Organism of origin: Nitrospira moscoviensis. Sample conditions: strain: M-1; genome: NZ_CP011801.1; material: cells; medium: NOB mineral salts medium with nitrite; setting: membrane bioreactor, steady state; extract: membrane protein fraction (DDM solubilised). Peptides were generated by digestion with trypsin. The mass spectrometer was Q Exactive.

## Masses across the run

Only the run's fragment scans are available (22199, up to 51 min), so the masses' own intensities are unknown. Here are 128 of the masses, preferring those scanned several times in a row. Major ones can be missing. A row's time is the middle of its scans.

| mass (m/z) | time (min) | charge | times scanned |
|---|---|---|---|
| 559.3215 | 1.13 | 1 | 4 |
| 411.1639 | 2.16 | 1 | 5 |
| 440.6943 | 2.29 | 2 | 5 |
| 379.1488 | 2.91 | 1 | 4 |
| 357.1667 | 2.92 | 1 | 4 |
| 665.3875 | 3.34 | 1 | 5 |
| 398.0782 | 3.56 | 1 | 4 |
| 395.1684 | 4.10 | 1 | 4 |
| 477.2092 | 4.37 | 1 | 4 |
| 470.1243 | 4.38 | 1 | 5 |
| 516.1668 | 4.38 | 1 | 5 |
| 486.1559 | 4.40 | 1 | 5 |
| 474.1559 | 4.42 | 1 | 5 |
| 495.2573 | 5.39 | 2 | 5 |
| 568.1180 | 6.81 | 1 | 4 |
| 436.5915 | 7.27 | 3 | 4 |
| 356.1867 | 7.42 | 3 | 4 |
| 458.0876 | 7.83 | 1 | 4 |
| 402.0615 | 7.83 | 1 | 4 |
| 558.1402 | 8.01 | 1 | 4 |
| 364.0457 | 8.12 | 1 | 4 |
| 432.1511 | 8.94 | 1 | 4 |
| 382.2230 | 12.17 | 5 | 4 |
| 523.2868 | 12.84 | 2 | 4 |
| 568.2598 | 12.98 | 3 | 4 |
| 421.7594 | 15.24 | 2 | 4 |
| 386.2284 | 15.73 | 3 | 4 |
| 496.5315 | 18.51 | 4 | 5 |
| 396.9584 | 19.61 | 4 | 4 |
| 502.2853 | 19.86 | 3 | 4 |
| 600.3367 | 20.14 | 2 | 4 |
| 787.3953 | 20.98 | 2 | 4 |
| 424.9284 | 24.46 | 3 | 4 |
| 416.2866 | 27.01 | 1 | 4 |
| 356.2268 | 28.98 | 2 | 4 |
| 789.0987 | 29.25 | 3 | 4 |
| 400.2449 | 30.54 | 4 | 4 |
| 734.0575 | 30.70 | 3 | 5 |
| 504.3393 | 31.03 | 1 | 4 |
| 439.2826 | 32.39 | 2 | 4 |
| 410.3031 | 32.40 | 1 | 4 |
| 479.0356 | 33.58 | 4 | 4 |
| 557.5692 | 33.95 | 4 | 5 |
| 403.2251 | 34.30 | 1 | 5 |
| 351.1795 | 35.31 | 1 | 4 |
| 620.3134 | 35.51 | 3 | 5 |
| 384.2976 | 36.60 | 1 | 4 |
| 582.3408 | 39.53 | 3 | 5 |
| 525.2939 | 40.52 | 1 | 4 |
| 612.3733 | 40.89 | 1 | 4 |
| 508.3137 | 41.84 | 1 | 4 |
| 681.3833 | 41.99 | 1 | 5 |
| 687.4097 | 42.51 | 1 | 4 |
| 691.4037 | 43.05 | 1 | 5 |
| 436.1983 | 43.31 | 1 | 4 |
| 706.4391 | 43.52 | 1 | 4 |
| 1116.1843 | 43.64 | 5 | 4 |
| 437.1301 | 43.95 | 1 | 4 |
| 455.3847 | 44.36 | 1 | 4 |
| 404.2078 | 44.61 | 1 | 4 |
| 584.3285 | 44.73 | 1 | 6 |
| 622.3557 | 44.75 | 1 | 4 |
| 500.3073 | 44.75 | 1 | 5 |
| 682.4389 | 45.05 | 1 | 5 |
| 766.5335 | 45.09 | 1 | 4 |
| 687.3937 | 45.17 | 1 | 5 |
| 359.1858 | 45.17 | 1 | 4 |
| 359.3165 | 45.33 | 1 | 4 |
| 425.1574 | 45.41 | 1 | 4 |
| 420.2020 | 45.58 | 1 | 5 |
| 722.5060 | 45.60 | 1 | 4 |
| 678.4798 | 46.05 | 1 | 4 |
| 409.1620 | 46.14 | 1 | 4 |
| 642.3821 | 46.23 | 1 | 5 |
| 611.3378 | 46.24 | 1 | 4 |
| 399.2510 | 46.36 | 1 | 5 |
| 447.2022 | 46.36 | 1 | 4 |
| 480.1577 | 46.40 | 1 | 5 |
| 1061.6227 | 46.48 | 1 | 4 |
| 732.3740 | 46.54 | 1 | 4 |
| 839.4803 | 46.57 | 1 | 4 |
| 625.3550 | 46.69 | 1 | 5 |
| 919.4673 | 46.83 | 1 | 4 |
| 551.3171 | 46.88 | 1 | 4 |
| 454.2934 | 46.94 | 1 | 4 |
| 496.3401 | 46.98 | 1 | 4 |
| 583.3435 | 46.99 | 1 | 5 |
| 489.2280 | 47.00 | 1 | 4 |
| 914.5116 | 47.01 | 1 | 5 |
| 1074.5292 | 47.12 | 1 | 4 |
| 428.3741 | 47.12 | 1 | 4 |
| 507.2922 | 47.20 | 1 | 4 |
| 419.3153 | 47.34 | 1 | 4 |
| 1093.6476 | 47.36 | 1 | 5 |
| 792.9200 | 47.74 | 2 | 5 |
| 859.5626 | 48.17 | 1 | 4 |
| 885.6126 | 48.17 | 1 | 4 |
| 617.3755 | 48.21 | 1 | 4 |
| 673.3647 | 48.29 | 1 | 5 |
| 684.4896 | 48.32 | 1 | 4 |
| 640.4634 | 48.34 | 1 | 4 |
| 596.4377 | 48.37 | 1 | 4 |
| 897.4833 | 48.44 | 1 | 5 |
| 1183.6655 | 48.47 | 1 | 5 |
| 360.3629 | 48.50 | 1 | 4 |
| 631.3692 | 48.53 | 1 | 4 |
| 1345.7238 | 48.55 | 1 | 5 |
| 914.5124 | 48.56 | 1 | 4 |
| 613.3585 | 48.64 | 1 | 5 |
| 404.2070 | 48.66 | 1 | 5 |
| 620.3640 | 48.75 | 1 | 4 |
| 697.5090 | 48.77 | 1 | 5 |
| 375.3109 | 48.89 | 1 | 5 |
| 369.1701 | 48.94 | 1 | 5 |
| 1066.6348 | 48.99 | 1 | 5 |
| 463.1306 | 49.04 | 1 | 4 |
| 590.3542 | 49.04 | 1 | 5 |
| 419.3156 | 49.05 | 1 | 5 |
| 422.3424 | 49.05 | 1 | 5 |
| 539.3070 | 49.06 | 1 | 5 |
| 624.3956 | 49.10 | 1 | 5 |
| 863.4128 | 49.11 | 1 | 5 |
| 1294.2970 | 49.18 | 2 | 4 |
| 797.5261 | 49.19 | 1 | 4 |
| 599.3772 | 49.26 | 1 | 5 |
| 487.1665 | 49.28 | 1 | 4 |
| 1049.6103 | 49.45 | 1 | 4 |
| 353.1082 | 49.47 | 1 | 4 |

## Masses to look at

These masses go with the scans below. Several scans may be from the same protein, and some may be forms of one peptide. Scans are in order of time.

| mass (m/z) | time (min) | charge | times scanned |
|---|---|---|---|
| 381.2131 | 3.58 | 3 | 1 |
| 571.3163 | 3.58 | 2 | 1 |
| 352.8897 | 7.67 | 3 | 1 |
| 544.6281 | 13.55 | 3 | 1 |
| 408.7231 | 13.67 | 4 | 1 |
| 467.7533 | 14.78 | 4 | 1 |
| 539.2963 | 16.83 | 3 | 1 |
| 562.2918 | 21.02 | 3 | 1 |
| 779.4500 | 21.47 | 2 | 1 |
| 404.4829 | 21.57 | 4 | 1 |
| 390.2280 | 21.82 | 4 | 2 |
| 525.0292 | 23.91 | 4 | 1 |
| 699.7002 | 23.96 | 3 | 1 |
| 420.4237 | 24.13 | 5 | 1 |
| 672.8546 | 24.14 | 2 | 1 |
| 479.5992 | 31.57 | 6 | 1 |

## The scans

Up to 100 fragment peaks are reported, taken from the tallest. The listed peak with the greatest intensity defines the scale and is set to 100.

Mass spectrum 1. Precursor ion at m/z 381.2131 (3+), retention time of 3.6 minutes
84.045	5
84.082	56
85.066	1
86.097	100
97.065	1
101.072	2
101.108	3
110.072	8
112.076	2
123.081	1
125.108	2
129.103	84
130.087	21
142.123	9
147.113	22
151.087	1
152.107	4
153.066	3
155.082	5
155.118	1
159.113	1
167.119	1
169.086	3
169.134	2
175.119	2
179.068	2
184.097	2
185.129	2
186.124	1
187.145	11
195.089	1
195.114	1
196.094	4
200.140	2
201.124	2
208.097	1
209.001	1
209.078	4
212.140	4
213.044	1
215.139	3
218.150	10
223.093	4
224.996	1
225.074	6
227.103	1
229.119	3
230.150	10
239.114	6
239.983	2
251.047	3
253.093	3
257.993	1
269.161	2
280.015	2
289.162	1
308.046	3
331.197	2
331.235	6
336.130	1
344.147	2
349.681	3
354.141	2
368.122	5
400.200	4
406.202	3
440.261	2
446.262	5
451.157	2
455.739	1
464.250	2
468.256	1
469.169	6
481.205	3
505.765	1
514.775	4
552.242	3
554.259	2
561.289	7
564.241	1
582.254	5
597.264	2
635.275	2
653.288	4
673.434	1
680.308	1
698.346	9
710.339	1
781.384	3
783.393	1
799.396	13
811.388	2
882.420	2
Annotated peaks: 147.11 [y1 +K], 218.15 [y2 +A], 331.24 [y3 +L], 446.26 [y4 +D], 561.29 [y5 +D], 698.35 [y6 +H], 349.68 [y6²⁺], 799.40 [y7 +T], 400.20 [y7²⁺], 464.25 [y8²⁺ +K], 514.78 [y9²⁺ +T], 215.14 [b2 +LT], 406.20 [b7²⁺], 129.10 [y1-H2O], 130.09 [y1-NH3], 200.14 [y2-H2O], 201.12 [y2-NH3], 781.38 [y7-H2O], 455.74 [y8-NH3²⁺], 505.77 [y9-H2O²⁺], 187.15 [a2], 185.13 [internal-LA], 212.14 [internal-TK-H2O], 229.12 [internal-DL], 230.15 [internal-TK], 239.11 [internal-TH], 253.09 [internal-HD], 331.20 [internal-TKT], 336.13 [internal-THD-H2O], 344.15 [internal-DDL], 354.14 [internal-THD], 368.12 [internal-HDD], 468.26 [internal-TKTH], 469.17 [internal-THDD], 481.21 [internal-HDDL], 84.08 [Imm-K-NH3], 86.10 [Imm-L/I], 101.11 [Imm-K], 110.07 [Imm-H]
First choice: LTKTHDDLAK (99%)
Protein: OmpA-like domain-containing protein (NITMOv2_2507, A0A0K2GD97)

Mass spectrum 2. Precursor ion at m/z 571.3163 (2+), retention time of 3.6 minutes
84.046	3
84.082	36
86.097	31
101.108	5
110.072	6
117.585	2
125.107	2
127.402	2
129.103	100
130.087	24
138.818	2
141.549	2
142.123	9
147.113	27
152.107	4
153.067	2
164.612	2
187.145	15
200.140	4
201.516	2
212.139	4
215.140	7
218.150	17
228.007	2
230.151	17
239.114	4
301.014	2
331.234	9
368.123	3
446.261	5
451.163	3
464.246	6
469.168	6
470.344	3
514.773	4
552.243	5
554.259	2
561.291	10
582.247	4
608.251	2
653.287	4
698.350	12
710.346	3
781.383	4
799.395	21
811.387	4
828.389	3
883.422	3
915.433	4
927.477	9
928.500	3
The same neutral mass as scan 1, in a different charge state and at about the same time. Recurring here: scan 1's y2, y3, y4, y5, y6, y7, y8²⁺ and y9²⁺.
Annotated peaks: 147.11 [y1 +K], 218.15 [y2 +A], 331.23 [y3 +L], 446.26 [y4 +D], 561.29 [y5 +D], 698.35 [y6 +H], 799.40 [y7 +T], 464.25 [y8²⁺ +K], 514.77 [y9²⁺ +T], 215.14 [b2 +LT], 811.39 [b7], 129.10 [y1-H2O], 130.09 [y1-NH3], 200.14 [y2-H2O], 781.38 [y7-H2O], 187.15 [a2], 212.14 [internal-TK-H2O], 230.15 [internal-TK], 239.11 [internal-TH], 368.12 [internal-HDD], 469.17 [internal-THDD], 84.08 [Imm-K-NH3], 86.10 [Imm-L/I], 101.11 [Imm-K], 110.07 [Imm-H]
First choice: LTKTHDDLAK (99%)
Protein: OmpA-like domain-containing protein (NITMOv2_2507, A0A0K2GD97)

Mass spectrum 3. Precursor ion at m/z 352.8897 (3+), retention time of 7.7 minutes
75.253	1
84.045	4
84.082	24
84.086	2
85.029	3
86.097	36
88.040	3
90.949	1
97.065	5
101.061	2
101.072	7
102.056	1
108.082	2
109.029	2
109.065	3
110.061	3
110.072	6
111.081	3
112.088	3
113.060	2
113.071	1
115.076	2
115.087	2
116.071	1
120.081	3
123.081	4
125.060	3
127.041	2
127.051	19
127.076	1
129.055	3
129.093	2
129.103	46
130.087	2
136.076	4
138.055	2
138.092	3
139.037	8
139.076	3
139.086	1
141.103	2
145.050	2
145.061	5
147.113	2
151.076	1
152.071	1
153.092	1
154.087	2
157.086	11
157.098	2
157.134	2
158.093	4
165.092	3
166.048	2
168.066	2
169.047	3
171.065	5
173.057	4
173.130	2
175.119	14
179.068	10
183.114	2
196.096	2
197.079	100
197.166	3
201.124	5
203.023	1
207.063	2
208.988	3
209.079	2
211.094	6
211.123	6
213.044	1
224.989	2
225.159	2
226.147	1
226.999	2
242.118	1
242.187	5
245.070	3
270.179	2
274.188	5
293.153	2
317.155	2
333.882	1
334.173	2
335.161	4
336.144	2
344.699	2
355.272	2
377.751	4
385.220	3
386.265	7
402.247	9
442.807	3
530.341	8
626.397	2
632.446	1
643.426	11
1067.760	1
Annotated peaks: 175.12 [y1 +R], 274.19 [y2 +V], 402.25 [y3 +Q], 530.34 [y4 +K], 643.43 [y5 +L], 386.27 [y6²⁺ +K], 442.81 [y7²⁺ +I], 333.88 [y8³⁺ +D], 173.06 [b2 +GD], 158.09 [y1-NH3], 385.22 [y3-NH3], 626.40 [y5-NH3], 377.75 [y6-NH3²⁺], 145.06 [a2], 355.27 [internal-IKL], 84.05 [Imm-Q-NH3], 84.08 [Imm-K-NH3], 86.10 [Imm-L/I], 88.04 [Imm-D], 101.07 [Imm-Q], 112.09 [Imm-R-NH3]
First choice: GDIKLKQVR (99%)
Protein: OmpA-like domain-containing protein (NITMOv2_2507, A0A0K2GD97)

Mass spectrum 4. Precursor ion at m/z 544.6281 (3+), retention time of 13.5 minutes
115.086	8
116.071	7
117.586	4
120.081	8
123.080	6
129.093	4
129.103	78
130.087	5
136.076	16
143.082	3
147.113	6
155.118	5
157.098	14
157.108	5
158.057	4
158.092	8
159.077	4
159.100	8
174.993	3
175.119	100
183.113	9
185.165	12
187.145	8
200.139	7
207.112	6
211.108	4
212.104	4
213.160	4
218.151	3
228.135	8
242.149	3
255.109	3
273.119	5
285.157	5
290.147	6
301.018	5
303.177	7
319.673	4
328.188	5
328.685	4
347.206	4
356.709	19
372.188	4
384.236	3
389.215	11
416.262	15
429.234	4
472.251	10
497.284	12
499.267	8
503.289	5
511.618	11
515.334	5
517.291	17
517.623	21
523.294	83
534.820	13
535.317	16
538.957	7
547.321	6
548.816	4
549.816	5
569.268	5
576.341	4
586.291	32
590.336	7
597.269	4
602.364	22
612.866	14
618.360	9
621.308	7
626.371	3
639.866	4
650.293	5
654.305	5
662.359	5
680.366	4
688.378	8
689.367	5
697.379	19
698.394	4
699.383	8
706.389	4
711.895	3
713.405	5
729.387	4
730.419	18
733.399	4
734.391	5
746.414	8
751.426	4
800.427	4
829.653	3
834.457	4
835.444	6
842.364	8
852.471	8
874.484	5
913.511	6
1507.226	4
Annotated peaks: 175.12 [y1 +R], 290.15 [y2 +D], 389.22 [y3 +V], 650.29 [y5 +NM(ox)], 228.14 [b2 +QV], 384.24 [b3 +R], 499.27 [b4 +D], 328.19 [b5²⁺ +R], 548.82 [b9²⁺], 729.39 [b12²⁺ +M(ox)VD], 157.11 [y1-H2O], 158.09 [y1-NH3], 273.12 [y2-NH3], 372.19 [y3-NH3], 472.25 [y4-CH4SO], 699.38 [y6-CH4SO], 800.43 [y7-CH4SO], 913.51 [y8-CH4SO], 211.11 [b2-NH3], 319.67 [b5-NH3²⁺], 751.43 [b6-NH3], 852.47 [b7-NH3], 200.14 [a2], 523.29 [precursor-CH4SO³⁺], 538.96 [precursor-NH3³⁺]
First choice: QVRDRLTINM(ox)VDR (99%)
Protein: OmpA-like domain-containing protein (NITMOv2_2507, A0A0K2GD97)

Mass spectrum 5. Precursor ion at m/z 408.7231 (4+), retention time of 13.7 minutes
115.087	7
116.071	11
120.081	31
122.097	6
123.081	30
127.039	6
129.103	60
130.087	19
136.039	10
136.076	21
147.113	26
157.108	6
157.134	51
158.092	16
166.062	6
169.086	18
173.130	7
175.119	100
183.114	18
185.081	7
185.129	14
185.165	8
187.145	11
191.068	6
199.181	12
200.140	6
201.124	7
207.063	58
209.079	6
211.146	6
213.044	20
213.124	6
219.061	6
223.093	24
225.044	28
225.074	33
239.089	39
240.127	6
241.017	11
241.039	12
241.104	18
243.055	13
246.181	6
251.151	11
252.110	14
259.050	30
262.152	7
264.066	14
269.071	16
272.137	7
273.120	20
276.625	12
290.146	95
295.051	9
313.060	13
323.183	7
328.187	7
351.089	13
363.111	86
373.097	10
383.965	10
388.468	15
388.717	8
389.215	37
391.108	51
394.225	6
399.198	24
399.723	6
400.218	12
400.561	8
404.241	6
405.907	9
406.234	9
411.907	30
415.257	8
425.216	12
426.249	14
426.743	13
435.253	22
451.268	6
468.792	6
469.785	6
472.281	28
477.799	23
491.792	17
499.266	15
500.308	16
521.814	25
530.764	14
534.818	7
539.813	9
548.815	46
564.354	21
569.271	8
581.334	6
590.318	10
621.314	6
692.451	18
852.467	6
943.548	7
Same neutral mass as scan 4, in a different charge state and at about the same time. Shared peaks include that scan's b4, b5²⁺, b9²⁺, y1, y2 and y3.
Annotated peaks: 175.12 [y1 +R], 290.15 [y2 +D], 389.22 [y3 +V], 499.27 [b4], 328.19 [b5²⁺ +R], 435.25 [b7²⁺ +LT], 491.79 [b8²⁺ +I], 548.82 [b9²⁺ +N], 157.11 [y1-H2O], 158.09 [y1-NH3], 272.14 [y2-H2O], 273.12 [y2-NH3], 852.47 [b7-NH3], 426.25 [b7-H2O²⁺], 426.74 [b7-NH3²⁺], 539.81 [b9-H2O²⁺], 200.14 [a2]
First choice: QVRDRLTINM(ox)VDR (99%)
Protein: OmpA-like domain-containing protein (NITMOv2_2507, A0A0K2GD97)
Apparently also in the isolation window: AIVGGHKLYLR (3+, m/z 409.58): 185.13 [b2], 451.27 [y3], 564.35 [y4], 692.45 [y5], 943.55 [y8]

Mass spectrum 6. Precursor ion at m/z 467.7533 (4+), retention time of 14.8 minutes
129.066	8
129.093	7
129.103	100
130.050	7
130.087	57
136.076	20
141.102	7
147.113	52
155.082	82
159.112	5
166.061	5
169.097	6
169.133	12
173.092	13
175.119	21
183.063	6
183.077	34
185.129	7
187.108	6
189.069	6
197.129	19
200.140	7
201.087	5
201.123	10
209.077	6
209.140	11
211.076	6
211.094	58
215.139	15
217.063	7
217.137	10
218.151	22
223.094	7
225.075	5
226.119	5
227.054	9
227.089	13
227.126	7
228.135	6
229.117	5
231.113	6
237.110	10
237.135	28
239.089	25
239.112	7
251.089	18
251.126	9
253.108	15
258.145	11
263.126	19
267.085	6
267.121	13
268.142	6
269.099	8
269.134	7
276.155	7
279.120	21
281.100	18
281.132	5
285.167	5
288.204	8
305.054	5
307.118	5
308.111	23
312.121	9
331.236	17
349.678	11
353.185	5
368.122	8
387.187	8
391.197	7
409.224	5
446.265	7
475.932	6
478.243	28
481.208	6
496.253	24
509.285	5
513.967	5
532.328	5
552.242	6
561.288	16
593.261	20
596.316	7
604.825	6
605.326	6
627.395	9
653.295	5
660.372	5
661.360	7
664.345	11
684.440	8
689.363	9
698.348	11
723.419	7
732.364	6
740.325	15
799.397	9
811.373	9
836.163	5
Relative to scan 2, this peptide measures about 726.37 Da heavier. Recurring here: that scan's y1, y2, y3, y4, y5, y6 and y7.
Annotated peaks: 147.11 [y1 +K], 218.15 [y2 +A], 331.24 [y3 +L], 446.27 [y4 +D], 561.29 [y5 +D], 698.35 [y6 +H], 349.68 [y6²⁺], 799.40 [y7 +T], 475.93 [y12³⁺], 201.09 [b2 +EA], 129.10 [y1-H2O], 130.09 [y1-NH3], 200.14 [y2-H2O], 201.12 [y2-NH3], 391.20 [y7-H2O²⁺], 183.08 [b2-H2O], 312.12 [b3-H2O], 173.09 [a2], 368.12 [internal-HDD], 481.21 [internal-HDDL]
First choice: EAEIQRLTKTHDDLAK (99%)
Protein: OmpA-like domain-containing protein (NITMOv2_2507, A0A0K2GD97)
Apparently also in the isolation window: HVTASPAFGMEEK (3+, m/z 468.56): 237.14 [b2], 276.16 [y2], 496.25 [b5], 593.26 [y5], 664.35 [b7], 740.33 [y6]

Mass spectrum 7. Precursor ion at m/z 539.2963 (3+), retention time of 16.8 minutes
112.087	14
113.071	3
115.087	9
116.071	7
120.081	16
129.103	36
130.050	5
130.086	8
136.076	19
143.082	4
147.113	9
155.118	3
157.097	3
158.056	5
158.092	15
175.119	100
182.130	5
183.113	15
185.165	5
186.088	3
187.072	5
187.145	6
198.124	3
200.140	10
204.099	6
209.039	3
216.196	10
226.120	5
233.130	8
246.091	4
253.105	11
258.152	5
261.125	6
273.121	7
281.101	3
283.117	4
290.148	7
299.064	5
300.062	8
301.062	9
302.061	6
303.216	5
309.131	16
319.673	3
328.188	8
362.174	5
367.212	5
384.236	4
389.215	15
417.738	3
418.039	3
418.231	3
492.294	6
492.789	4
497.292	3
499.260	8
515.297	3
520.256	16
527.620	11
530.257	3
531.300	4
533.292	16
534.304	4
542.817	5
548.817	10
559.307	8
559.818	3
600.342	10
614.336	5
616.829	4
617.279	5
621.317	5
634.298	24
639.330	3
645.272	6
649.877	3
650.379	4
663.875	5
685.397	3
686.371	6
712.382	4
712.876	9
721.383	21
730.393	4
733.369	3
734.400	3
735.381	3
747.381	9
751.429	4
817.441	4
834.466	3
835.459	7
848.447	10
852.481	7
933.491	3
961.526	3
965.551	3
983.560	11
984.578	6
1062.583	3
Compared with scan 4, this peptide measures about 16.00 Da lighter. Recurring here: that scan's b3, b4, b5²⁺, b9²⁺, y1, y2 and y3. Shifted by that mass, divided by the ion's charge: that scan's b12²⁺ to 721.38, y5 to 634.30.
Annotated peaks: 175.12 [y1 +R], 290.15 [y2 +D], 389.22 [y3 +V], 520.26 [y4 +M], 634.30 [y5 +N], 747.38 [y6 +I], 961.53 [y8 +LT], 559.31 [y9²⁺ +R], 616.83 [y10²⁺ +D], 384.24 [b3 +QVR], 499.26 [b4 +D], 328.19 [b5²⁺ +R], 548.82 [b9²⁺], 614.34 [b10²⁺ +M], 663.88 [b11²⁺ +V], 721.38 [b12²⁺ +D], 158.09 [y1-NH3], 273.12 [y2-NH3], 617.28 [y5-NH3], 686.37 [y11-NH3²⁺], 367.21 [b3-NH3], 319.67 [b5-NH3²⁺], 751.43 [b6-NH3], 852.48 [b7-NH3], 965.55 [b8-NH3], 712.38 [b12-H2O²⁺], 712.88 [b12-NH3²⁺], 200.14 [a2], 533.29 [precursor-H2O³⁺], 246.09 [internal-NM], 112.09 [Imm-R-NH3]
First choice: QVRDRLTINMVDR (99%)
Protein: OmpA-like domain-containing protein (NITMOv2_2507, A0A0K2GD97)

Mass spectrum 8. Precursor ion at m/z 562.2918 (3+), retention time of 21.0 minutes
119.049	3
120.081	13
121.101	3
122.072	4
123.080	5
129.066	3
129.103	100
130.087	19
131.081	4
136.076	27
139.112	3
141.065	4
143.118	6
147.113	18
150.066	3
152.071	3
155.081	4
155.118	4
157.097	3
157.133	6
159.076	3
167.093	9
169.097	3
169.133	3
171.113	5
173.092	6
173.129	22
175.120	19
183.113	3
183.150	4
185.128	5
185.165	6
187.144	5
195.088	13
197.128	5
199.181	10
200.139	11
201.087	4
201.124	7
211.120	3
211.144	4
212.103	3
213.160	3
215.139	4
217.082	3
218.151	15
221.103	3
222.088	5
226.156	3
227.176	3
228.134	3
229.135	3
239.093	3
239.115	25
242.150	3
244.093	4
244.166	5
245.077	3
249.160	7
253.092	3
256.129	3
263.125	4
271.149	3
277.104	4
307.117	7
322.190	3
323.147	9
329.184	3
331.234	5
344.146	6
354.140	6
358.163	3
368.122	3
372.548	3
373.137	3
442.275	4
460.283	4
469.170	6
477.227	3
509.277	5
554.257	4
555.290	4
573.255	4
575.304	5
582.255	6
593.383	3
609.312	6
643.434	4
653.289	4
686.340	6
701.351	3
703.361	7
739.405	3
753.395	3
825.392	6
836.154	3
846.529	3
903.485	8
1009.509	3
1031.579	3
Annotated peaks: 147.11 [y1 +K], 218.15 [y2 +A], 331.23 [y3 +I], 460.28 [y4 +E], 575.30 [y5 +D], 703.36 [y6 +Q], 903.49 [y8 +SL], 1031.58 [y9 +K], 239.12 [b2 +TH], 354.14 [b3 +D], 469.17 [b4 +D], 582.26 [b5 +L], 653.29 [b6 +A], 555.29 [b10²⁺], 129.10 [y1-H2O], 130.09 [y1-NH3], 200.14 [y2-H2O], 201.12 [y2-NH3], 442.28 [y4-H2O], 686.34 [y6-NH3], 221.10 [b2-H2O], 211.12 [a2], 554.26 [a5], 329.18 [internal-SLQ], 344.15 [internal-DDL], 358.16 [internal-DEI], 368.12 [internal-HDD], 373.14 [internal-QDE]
First choice: THDDLAKSLQDEIAK at M+1 (99%)
Protein: OmpA-like domain-containing protein (NITMOv2_2507, A0A0K2GD97)

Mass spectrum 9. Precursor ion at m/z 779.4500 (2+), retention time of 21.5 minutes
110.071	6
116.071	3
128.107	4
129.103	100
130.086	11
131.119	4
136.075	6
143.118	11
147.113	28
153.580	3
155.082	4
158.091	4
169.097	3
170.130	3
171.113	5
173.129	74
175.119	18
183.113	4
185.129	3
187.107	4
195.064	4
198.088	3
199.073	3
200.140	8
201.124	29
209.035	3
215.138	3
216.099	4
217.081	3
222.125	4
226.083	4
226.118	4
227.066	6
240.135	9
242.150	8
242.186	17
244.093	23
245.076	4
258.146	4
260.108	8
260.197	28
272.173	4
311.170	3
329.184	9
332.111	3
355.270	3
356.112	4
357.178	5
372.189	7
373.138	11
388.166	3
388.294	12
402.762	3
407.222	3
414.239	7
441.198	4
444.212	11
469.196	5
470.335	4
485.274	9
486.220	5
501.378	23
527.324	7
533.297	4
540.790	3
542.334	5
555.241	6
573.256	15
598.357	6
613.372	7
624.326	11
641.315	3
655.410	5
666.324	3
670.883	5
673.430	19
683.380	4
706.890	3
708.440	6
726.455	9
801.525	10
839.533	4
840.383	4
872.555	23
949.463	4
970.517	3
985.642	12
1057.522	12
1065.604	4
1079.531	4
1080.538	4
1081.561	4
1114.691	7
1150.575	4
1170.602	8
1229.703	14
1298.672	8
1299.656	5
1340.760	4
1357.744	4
Annotated peaks: 147.11 [y1 +K], 260.20 [y2 +L], 388.29 [y3 +K], 501.38 [y4 +I], 673.43 [y6 +GD], 801.53 [y7 +K], 872.56 [y8 +A], 985.64 [y9 +I], 1114.69 [y10 +E], 1229.70 [y11 +D], 201.12 [b2 +SL], 329.18 [b3 +Q], 444.21 [b4 +D], 573.26 [b5 +E], 1057.52 [b10], 1170.60 [b11 +I], 1298.67 [b12 +K], 129.10 [y1-H2O], 130.09 [y1-NH3], 242.19 [y2-H2O], 655.41 [y6-H2O], 1340.76 [y12-NH3], 670.88 [y12-NH3²⁺], 183.11 [b2-H2O], 311.17 [b3-H2O], 555.24 [b5-H2O], 173.13 [a2], 185.13 [internal-IA], 200.14 [internal-AK], 216.10 [internal-QD-CO], 217.08 [internal-DE-CO], 227.07 [internal-DE-H2O], 242.15 [internal-LQ], 244.09 [internal-QD], 245.08 [internal-DE], 355.27 [internal-IKL], 357.18 [internal-LQD], 372.19 [internal-AKGD], 373.14 [internal-QDE], 414.24 [internal-KGDI], 486.22 [internal-LQDE]
First choice: SLQDEIAKGDIKLK (99%)
Protein: OmpA-like domain-containing protein (NITMOv2_2507, A0A0K2GD97)

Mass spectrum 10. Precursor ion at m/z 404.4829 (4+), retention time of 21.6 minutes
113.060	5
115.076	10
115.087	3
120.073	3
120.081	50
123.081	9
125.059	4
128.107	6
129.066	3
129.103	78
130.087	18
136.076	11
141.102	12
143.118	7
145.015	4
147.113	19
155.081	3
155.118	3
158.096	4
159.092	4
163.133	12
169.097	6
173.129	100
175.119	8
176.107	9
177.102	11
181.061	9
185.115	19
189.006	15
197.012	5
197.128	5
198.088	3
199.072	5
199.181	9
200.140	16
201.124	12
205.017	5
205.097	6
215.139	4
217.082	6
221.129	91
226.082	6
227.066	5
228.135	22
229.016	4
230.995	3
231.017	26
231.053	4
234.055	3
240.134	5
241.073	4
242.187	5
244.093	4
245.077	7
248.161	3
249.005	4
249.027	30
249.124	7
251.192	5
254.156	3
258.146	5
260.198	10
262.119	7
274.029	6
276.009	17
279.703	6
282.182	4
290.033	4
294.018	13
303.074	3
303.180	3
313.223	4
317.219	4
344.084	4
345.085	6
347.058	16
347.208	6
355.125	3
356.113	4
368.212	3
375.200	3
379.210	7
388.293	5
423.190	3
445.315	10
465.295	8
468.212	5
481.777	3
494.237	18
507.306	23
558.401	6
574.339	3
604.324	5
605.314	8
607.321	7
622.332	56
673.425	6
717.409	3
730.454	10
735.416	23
Against scan 9, this peptide measures about 57.02 Da heavier. Shared peaks include that scan's b2, y1 and y2. Moved by the same mass: that scan's y3 to 445.32, y4 to 558.40, y6 to 730.45.
Annotated peaks: 147.11 [y1 +K], 260.20 [y2 +L], 445.32 [y3 +K(cam)], 558.40 [y4 +I], 279.70 [y4²⁺], 673.43 [y5 +D], 730.45 [y6 +G], 465.30 [y8²⁺ +AK], 201.12 [b2 +SL], 129.10 [y1-H2O], 130.09 [y1-NH3], 242.19 [y2-H2O], 173.13 [a2]
First choice: SLQDEIAKGDIK(cam)LK (70%)
Protein: OmpA-like domain-containing protein (NITMOv2_2507, A0A0K2GD97), if the peptide is right

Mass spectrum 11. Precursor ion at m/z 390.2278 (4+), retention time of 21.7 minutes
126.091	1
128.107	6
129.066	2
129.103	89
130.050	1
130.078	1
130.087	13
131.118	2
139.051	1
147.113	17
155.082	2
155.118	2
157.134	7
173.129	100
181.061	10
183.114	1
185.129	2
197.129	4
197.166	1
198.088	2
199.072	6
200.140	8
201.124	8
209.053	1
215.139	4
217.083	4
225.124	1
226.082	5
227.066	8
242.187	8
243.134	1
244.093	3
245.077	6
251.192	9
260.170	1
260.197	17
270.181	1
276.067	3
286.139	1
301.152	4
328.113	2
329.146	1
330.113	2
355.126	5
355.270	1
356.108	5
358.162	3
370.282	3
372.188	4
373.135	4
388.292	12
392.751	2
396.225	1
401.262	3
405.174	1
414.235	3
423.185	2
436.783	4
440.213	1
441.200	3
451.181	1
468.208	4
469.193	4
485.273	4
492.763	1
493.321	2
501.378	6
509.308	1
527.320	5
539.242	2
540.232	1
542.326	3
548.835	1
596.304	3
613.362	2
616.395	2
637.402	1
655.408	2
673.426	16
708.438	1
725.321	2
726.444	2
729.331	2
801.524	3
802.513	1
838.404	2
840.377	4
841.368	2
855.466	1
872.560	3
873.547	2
The same neutral mass as scan 9, at another charge and at about the same time. Shared peaks include that scan's b2, y1, y2, y3, y4, y6, y7 and y8.
Annotated peaks: 147.11 [y1 +K], 260.20 [y2 +L], 388.29 [y3 +K], 501.38 [y4 +I], 251.19 [y4²⁺], 673.43 [y6 +GD], 801.52 [y7 +K], 401.26 [y7²⁺], 872.56 [y8 +A], 436.78 [y8²⁺], 493.32 [y9²⁺ +I], 201.12 [b2 +SL], 129.10 [y1-H2O], 130.09 [y1-NH3], 242.19 [y2-H2O], 370.28 [y3-H2O], 655.41 [y6-H2O], 392.75 [y7-NH3²⁺], 548.84 [y10-H2O²⁺], 183.11 [b2-H2O], 173.13 [a2], 157.13 [internal-IA-CO], 185.13 [internal-IA], 200.14 [internal-AK], 215.14 [internal-EI-CO], 217.08 [internal-DE-CO], 225.12 [internal-EI-H2O], 227.07 [internal-DE-H2O], 243.13 [internal-EI], 244.09 [internal-QD], 245.08 [internal-DE], 286.14 [internal-GDI], 301.15 [internal-KGD], 355.13 [internal-QDE-H2O], 355.27 [internal-IKL], 358.16 [internal-DEI], 372.19 [internal-AKGD], 373.14 [internal-QDE], 414.24 [internal-KGDI]
First choice: SLQDEIAKGDIKLK (99%)
Protein: OmpA-like domain-containing protein (NITMOv2_2507, A0A0K2GD97)

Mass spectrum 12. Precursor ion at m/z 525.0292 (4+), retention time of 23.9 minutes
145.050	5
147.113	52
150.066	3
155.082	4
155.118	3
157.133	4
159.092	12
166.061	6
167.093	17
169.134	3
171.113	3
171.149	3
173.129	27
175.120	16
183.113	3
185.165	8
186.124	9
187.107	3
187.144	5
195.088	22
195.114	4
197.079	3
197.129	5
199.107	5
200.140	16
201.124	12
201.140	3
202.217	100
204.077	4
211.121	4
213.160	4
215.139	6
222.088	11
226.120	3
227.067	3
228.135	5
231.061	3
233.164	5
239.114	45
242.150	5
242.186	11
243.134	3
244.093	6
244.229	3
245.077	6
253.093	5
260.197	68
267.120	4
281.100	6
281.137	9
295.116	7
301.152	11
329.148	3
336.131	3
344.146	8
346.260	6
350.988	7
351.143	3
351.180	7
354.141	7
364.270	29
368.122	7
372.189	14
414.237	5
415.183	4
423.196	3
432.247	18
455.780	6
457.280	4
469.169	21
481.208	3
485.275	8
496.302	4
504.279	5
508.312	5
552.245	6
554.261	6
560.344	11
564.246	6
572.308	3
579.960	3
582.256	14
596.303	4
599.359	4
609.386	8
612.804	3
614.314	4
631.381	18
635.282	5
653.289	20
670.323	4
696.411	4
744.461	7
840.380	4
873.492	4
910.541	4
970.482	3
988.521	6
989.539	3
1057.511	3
Annotated peaks: 147.11 [y1 +K], 260.20 [y2 +I], 432.25 [y4 +GD], 560.34 [y5 +K], 631.38 [y6 +A], 744.46 [y7 +I], 239.11 [b2 +TH], 354.14 [b3 +D], 469.17 [b4 +D], 582.26 [b5 +L], 653.29 [b6 +A], 612.80 [b11²⁺], 242.19 [y2-H2O], 414.24 [y4-H2O], 336.13 [b3-H2O], 564.25 [b5-H2O], 635.28 [b6-H2O], 211.12 [a2], 554.26 [a5], 301.15 [internal-KGD], 344.15 [internal-DDL], 368.12 [internal-HDD], 372.19 [internal-AKGD], 415.18 [internal-DDLA], 457.28 [internal-KSLQ], 481.21 [internal-HDDL]
First choice: THDDLAKSLQDEIAKGDIK (99%)
Protein: OmpA-like domain-containing protein (NITMOv2_2507, A0A0K2GD97)

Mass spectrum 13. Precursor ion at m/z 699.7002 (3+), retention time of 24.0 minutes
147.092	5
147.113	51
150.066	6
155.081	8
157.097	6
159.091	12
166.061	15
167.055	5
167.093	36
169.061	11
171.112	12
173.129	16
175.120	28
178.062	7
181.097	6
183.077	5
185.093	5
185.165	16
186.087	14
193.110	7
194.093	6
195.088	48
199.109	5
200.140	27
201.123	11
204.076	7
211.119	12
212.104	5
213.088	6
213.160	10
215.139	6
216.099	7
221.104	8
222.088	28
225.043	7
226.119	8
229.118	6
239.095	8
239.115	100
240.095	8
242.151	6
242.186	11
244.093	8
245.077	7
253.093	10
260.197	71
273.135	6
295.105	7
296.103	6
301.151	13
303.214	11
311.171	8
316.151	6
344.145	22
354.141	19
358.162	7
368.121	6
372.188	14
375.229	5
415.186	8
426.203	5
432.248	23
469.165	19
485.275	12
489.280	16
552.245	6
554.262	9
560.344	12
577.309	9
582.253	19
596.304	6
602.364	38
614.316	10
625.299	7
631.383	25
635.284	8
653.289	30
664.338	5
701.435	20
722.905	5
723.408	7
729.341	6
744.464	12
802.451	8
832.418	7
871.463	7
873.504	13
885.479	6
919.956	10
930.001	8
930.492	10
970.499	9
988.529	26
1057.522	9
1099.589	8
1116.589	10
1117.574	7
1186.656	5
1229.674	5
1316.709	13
The same neutral mass as scan 12, in a different charge state and at about the same time. Recurring here: scan 12's b5, b6, y1, y2, y4, y5, y6 and y7.
Annotated peaks: 147.11 [y1 +K], 260.20 [y2 +I], 375.23 [y3 +D], 432.25 [y4 +G], 560.34 [y5 +K], 631.38 [y6 +A], 744.46 [y7 +I], 873.50 [y8 +E], 988.53 [y9 +D], 1116.59 [y10 +Q], 1229.67 [y11 +L], 1316.71 [y12 +S], 722.91 [y13²⁺ +K], 930.00 [y17²⁺], 239.12 [b2 +TH], 354.14 [b3 +D], 469.17 [b4 +D], 582.25 [b5 +L], 653.29 [b6 +A], 242.19 [y2-H2O], 221.10 [b2-H2O], 635.28 [b6-H2O], 426.20 [b8-NH3²⁺], 211.12 [a2], 554.26 [a5], 625.30 [a6], 301.15 [internal-KGD], 344.15 [internal-DDL], 358.16 [internal-DEI], 368.12 [internal-HDD], 372.19 [internal-AKGD], 415.19 [internal-DDLA], 723.41 [y13²⁺ M+1]
First choice: THDDLAKSLQDEIAKGDIK (99%)
Protein: OmpA-like domain-containing protein (NITMOv2_2507, A0A0K2GD97)

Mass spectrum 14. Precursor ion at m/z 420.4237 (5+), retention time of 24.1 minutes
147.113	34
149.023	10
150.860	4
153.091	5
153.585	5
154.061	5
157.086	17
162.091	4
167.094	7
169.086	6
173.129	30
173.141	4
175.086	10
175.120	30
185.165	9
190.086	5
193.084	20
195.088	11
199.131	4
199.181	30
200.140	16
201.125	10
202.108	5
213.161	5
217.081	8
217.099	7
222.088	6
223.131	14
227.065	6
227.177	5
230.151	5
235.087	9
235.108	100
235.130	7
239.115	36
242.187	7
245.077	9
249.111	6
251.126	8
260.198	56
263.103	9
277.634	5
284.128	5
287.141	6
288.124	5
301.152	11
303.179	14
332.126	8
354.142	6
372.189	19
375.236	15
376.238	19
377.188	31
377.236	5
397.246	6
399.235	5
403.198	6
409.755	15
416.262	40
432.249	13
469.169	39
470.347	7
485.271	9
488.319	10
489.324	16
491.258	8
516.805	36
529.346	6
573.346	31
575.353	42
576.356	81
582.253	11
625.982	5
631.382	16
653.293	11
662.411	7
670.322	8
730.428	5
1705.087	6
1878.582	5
Annotated peaks: 147.11 [y1 +K], 260.20 [y2 +I], 432.25 [y4 +GD], 631.38 [y6 +AK], 239.12 [b2 +TH], 354.14 [b3 +D], 469.17 [b4 +D], 235.09 [b4²⁺], 582.25 [b5 +L], 653.29 [b6 +A], 491.26 [b9²⁺ +KSL], 242.19 [y2-H2O], 301.15 [internal-KGD], 372.19 [internal-AKGD]
First choice: THDDLAKSLQDEIAKGDIK at M+1 (98%)
Protein: OmpA-like domain-containing protein (NITMOv2_2507, A0A0K2GD97)

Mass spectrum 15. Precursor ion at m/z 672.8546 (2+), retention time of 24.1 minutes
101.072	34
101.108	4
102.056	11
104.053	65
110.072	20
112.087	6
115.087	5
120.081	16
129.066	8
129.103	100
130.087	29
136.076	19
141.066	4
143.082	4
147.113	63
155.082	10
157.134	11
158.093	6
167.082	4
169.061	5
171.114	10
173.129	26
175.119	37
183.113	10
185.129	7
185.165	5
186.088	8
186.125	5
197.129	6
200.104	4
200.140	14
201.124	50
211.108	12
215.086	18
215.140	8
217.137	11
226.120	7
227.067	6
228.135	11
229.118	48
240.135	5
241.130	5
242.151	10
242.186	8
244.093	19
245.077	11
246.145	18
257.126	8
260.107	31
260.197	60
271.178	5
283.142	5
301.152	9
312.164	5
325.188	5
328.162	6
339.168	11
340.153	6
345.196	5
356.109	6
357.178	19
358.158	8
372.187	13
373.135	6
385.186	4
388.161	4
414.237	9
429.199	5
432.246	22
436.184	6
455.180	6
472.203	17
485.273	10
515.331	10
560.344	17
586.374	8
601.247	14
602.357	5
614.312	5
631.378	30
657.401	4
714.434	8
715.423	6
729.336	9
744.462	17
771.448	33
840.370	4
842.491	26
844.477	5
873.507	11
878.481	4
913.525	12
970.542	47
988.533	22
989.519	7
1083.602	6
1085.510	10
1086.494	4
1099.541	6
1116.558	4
Relative to scan 13, the neutral mass is about 752.38 Da lighter. The peaks in common include scan 13's y1, y2, y4, y5, y6, y7, y8 and y9.
Annotated peaks: 147.11 [y1 +K], 260.20 [y2 +I], 432.25 [y4 +GD], 560.34 [y5 +K], 631.38 [y6 +A], 744.46 [y7 +I], 873.51 [y8 +E], 988.53 [y9 +D], 229.12 [b2 +(fo)-SL], 357.18 [b3 +Q], 472.20 [b4 +D], 601.25 [b5 +E], 1085.51 [b10], 129.10 [y1-H2O], 130.09 [y1-NH3], 242.19 [y2-H2O], 414.24 [y4-H2O], 211.11 [b2-H2O], 339.17 [b3-H2O], 340.15 [b3-NH3], 455.18 [b4-NH3], 201.12 [a2], 301.15 [internal-KGD], 372.19 [internal-AKGD], 373.14 [internal-QDE], 429.20 [internal-DEIA], 101.07 [Imm-Q], 101.11 [Imm-K], 102.06 [Imm-E]
First choice: (fo)-SLQDEIAKGDIK (80%); or S(fo)LQDEIAKGDIK (5%)
The peaks do not settle the modification site.
Protein: OmpA-like domain-containing protein (NITMOv2_2507, A0A0K2GD97)

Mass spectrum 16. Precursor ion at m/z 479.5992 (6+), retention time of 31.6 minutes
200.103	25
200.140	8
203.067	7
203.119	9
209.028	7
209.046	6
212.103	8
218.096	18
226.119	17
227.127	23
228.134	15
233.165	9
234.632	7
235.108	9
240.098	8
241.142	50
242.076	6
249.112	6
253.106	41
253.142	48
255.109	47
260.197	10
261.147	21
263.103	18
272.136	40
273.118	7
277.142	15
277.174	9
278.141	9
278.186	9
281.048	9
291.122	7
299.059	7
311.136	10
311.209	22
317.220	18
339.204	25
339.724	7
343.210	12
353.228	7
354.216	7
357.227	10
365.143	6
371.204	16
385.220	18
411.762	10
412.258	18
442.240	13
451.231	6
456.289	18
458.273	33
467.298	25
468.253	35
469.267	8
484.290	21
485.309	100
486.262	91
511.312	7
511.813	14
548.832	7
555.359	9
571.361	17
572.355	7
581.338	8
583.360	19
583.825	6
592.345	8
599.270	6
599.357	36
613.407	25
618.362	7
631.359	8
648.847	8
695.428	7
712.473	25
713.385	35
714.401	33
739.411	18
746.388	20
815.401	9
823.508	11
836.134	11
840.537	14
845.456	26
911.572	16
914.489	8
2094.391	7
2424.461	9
Annotated peaks: 260.20 [y2 +LK], 317.22 [y3 +G], 485.31 [y5 +PA], 613.41 [y6 +K], 712.47 [y7 +V], 840.54 [y8 +Q], 911.57 [y9 +A], 456.29 [y9²⁺], 548.83 [y11²⁺ +GQ], 592.35 [y12²⁺ +S], 272.14 [b2 +DR], 385.22 [b3 +L], 486.26 [b4 +T], 599.36 [b5 +I], 823.51 [y8-NH3], 412.26 [y8-NH3²⁺], 511.81 [y10-NH3²⁺], 583.83 [y12-NH3²⁺], 255.11 [b2-NH3], 468.25 [b4-H2O], 234.63 [b4-H2O²⁺], 581.34 [b5-H2O], 648.85 [b11-NH3²⁺], 357.23 [a3], 458.27 [a4], 571.36 [a5], 200.10 [internal-QA], 200.14 [internal-IN-CO], 203.07 [internal-DS], 226.12 [internal-PAG], 228.13 [internal-IN], 235.11 [internal-FD-CO], 263.10 [internal-FD], 273.12 [internal-SGQ], 339.20 [internal-PAGL], 354.22 [internal-KPAG], 371.20 [internal-VDR], 484.29 [internal-DRVL]
First choice: DRLTINMVDRVLFDSGQAQVKPAGLK at M+1 (98%)
Protein: OmpA-like domain-containing protein (NITMOv2_2507, A0A0K2GD97)

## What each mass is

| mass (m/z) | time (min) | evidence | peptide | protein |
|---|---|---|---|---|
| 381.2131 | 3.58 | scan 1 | LTKTHDDLAK | OmpA-like domain-containing protein (A0A0K2GD97) |
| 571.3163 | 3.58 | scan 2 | LTKTHDDLAK | OmpA-like domain-containing protein (A0A0K2GD97) |
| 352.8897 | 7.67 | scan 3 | GDIKLKQVR | OmpA-like domain-containing protein (A0A0K2GD97) |
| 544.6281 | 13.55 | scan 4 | QVRDRLTINM(ox)VDR | OmpA-like domain-containing protein (A0A0K2GD97) |
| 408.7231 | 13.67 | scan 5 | QVRDRLTINM(ox)VDR | OmpA-like domain-containing protein (A0A0K2GD97) |
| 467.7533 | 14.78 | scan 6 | EAEIQRLTKTHDDLAK | OmpA-like domain-containing protein (A0A0K2GD97) |
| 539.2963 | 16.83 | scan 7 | QVRDRLTINMVDR | OmpA-like domain-containing protein (A0A0K2GD97) |
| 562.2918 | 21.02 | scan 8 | THDDLAKSLQDEIAK at M+1 | OmpA-like domain-containing protein (A0A0K2GD97) |
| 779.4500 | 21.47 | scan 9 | SLQDEIAKGDIKLK | OmpA-like domain-containing protein (A0A0K2GD97) |
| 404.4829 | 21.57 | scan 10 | SLQDEIAKGDIK(cam)LK (uncertain) | OmpA-like domain-containing protein (A0A0K2GD97), if the peptide is right |
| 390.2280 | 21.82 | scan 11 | SLQDEIAKGDIKLK | OmpA-like domain-containing protein (A0A0K2GD97) |
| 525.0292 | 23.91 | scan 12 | THDDLAKSLQDEIAKGDIK | OmpA-like domain-containing protein (A0A0K2GD97) |
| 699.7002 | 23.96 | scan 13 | THDDLAKSLQDEIAKGDIK | OmpA-like domain-containing protein (A0A0K2GD97) |
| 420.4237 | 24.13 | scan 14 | THDDLAKSLQDEIAKGDIK at M+1 | OmpA-like domain-containing protein (A0A0K2GD97) |
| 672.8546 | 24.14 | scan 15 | (fo)-SLQDEIAKGDIK (site uncertain) | OmpA-like domain-containing protein (A0A0K2GD97) |
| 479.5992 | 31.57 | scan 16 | DRLTINMVDRVLFDSGQAQVKPAGLK at M+1 | OmpA-like domain-containing protein (A0A0K2GD97) |

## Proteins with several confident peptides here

- Scans 1, 2, 3, 4, 5, 6, 7, 8, 9, 11, 12, 13, 14, 15 and 16: 9 peptides of OmpA-like domain-containing protein (NITMOv2_2507, A0A0K2GD97). These scans cover residues 347-405 of its 513 residues. Scan 10 may belong here too.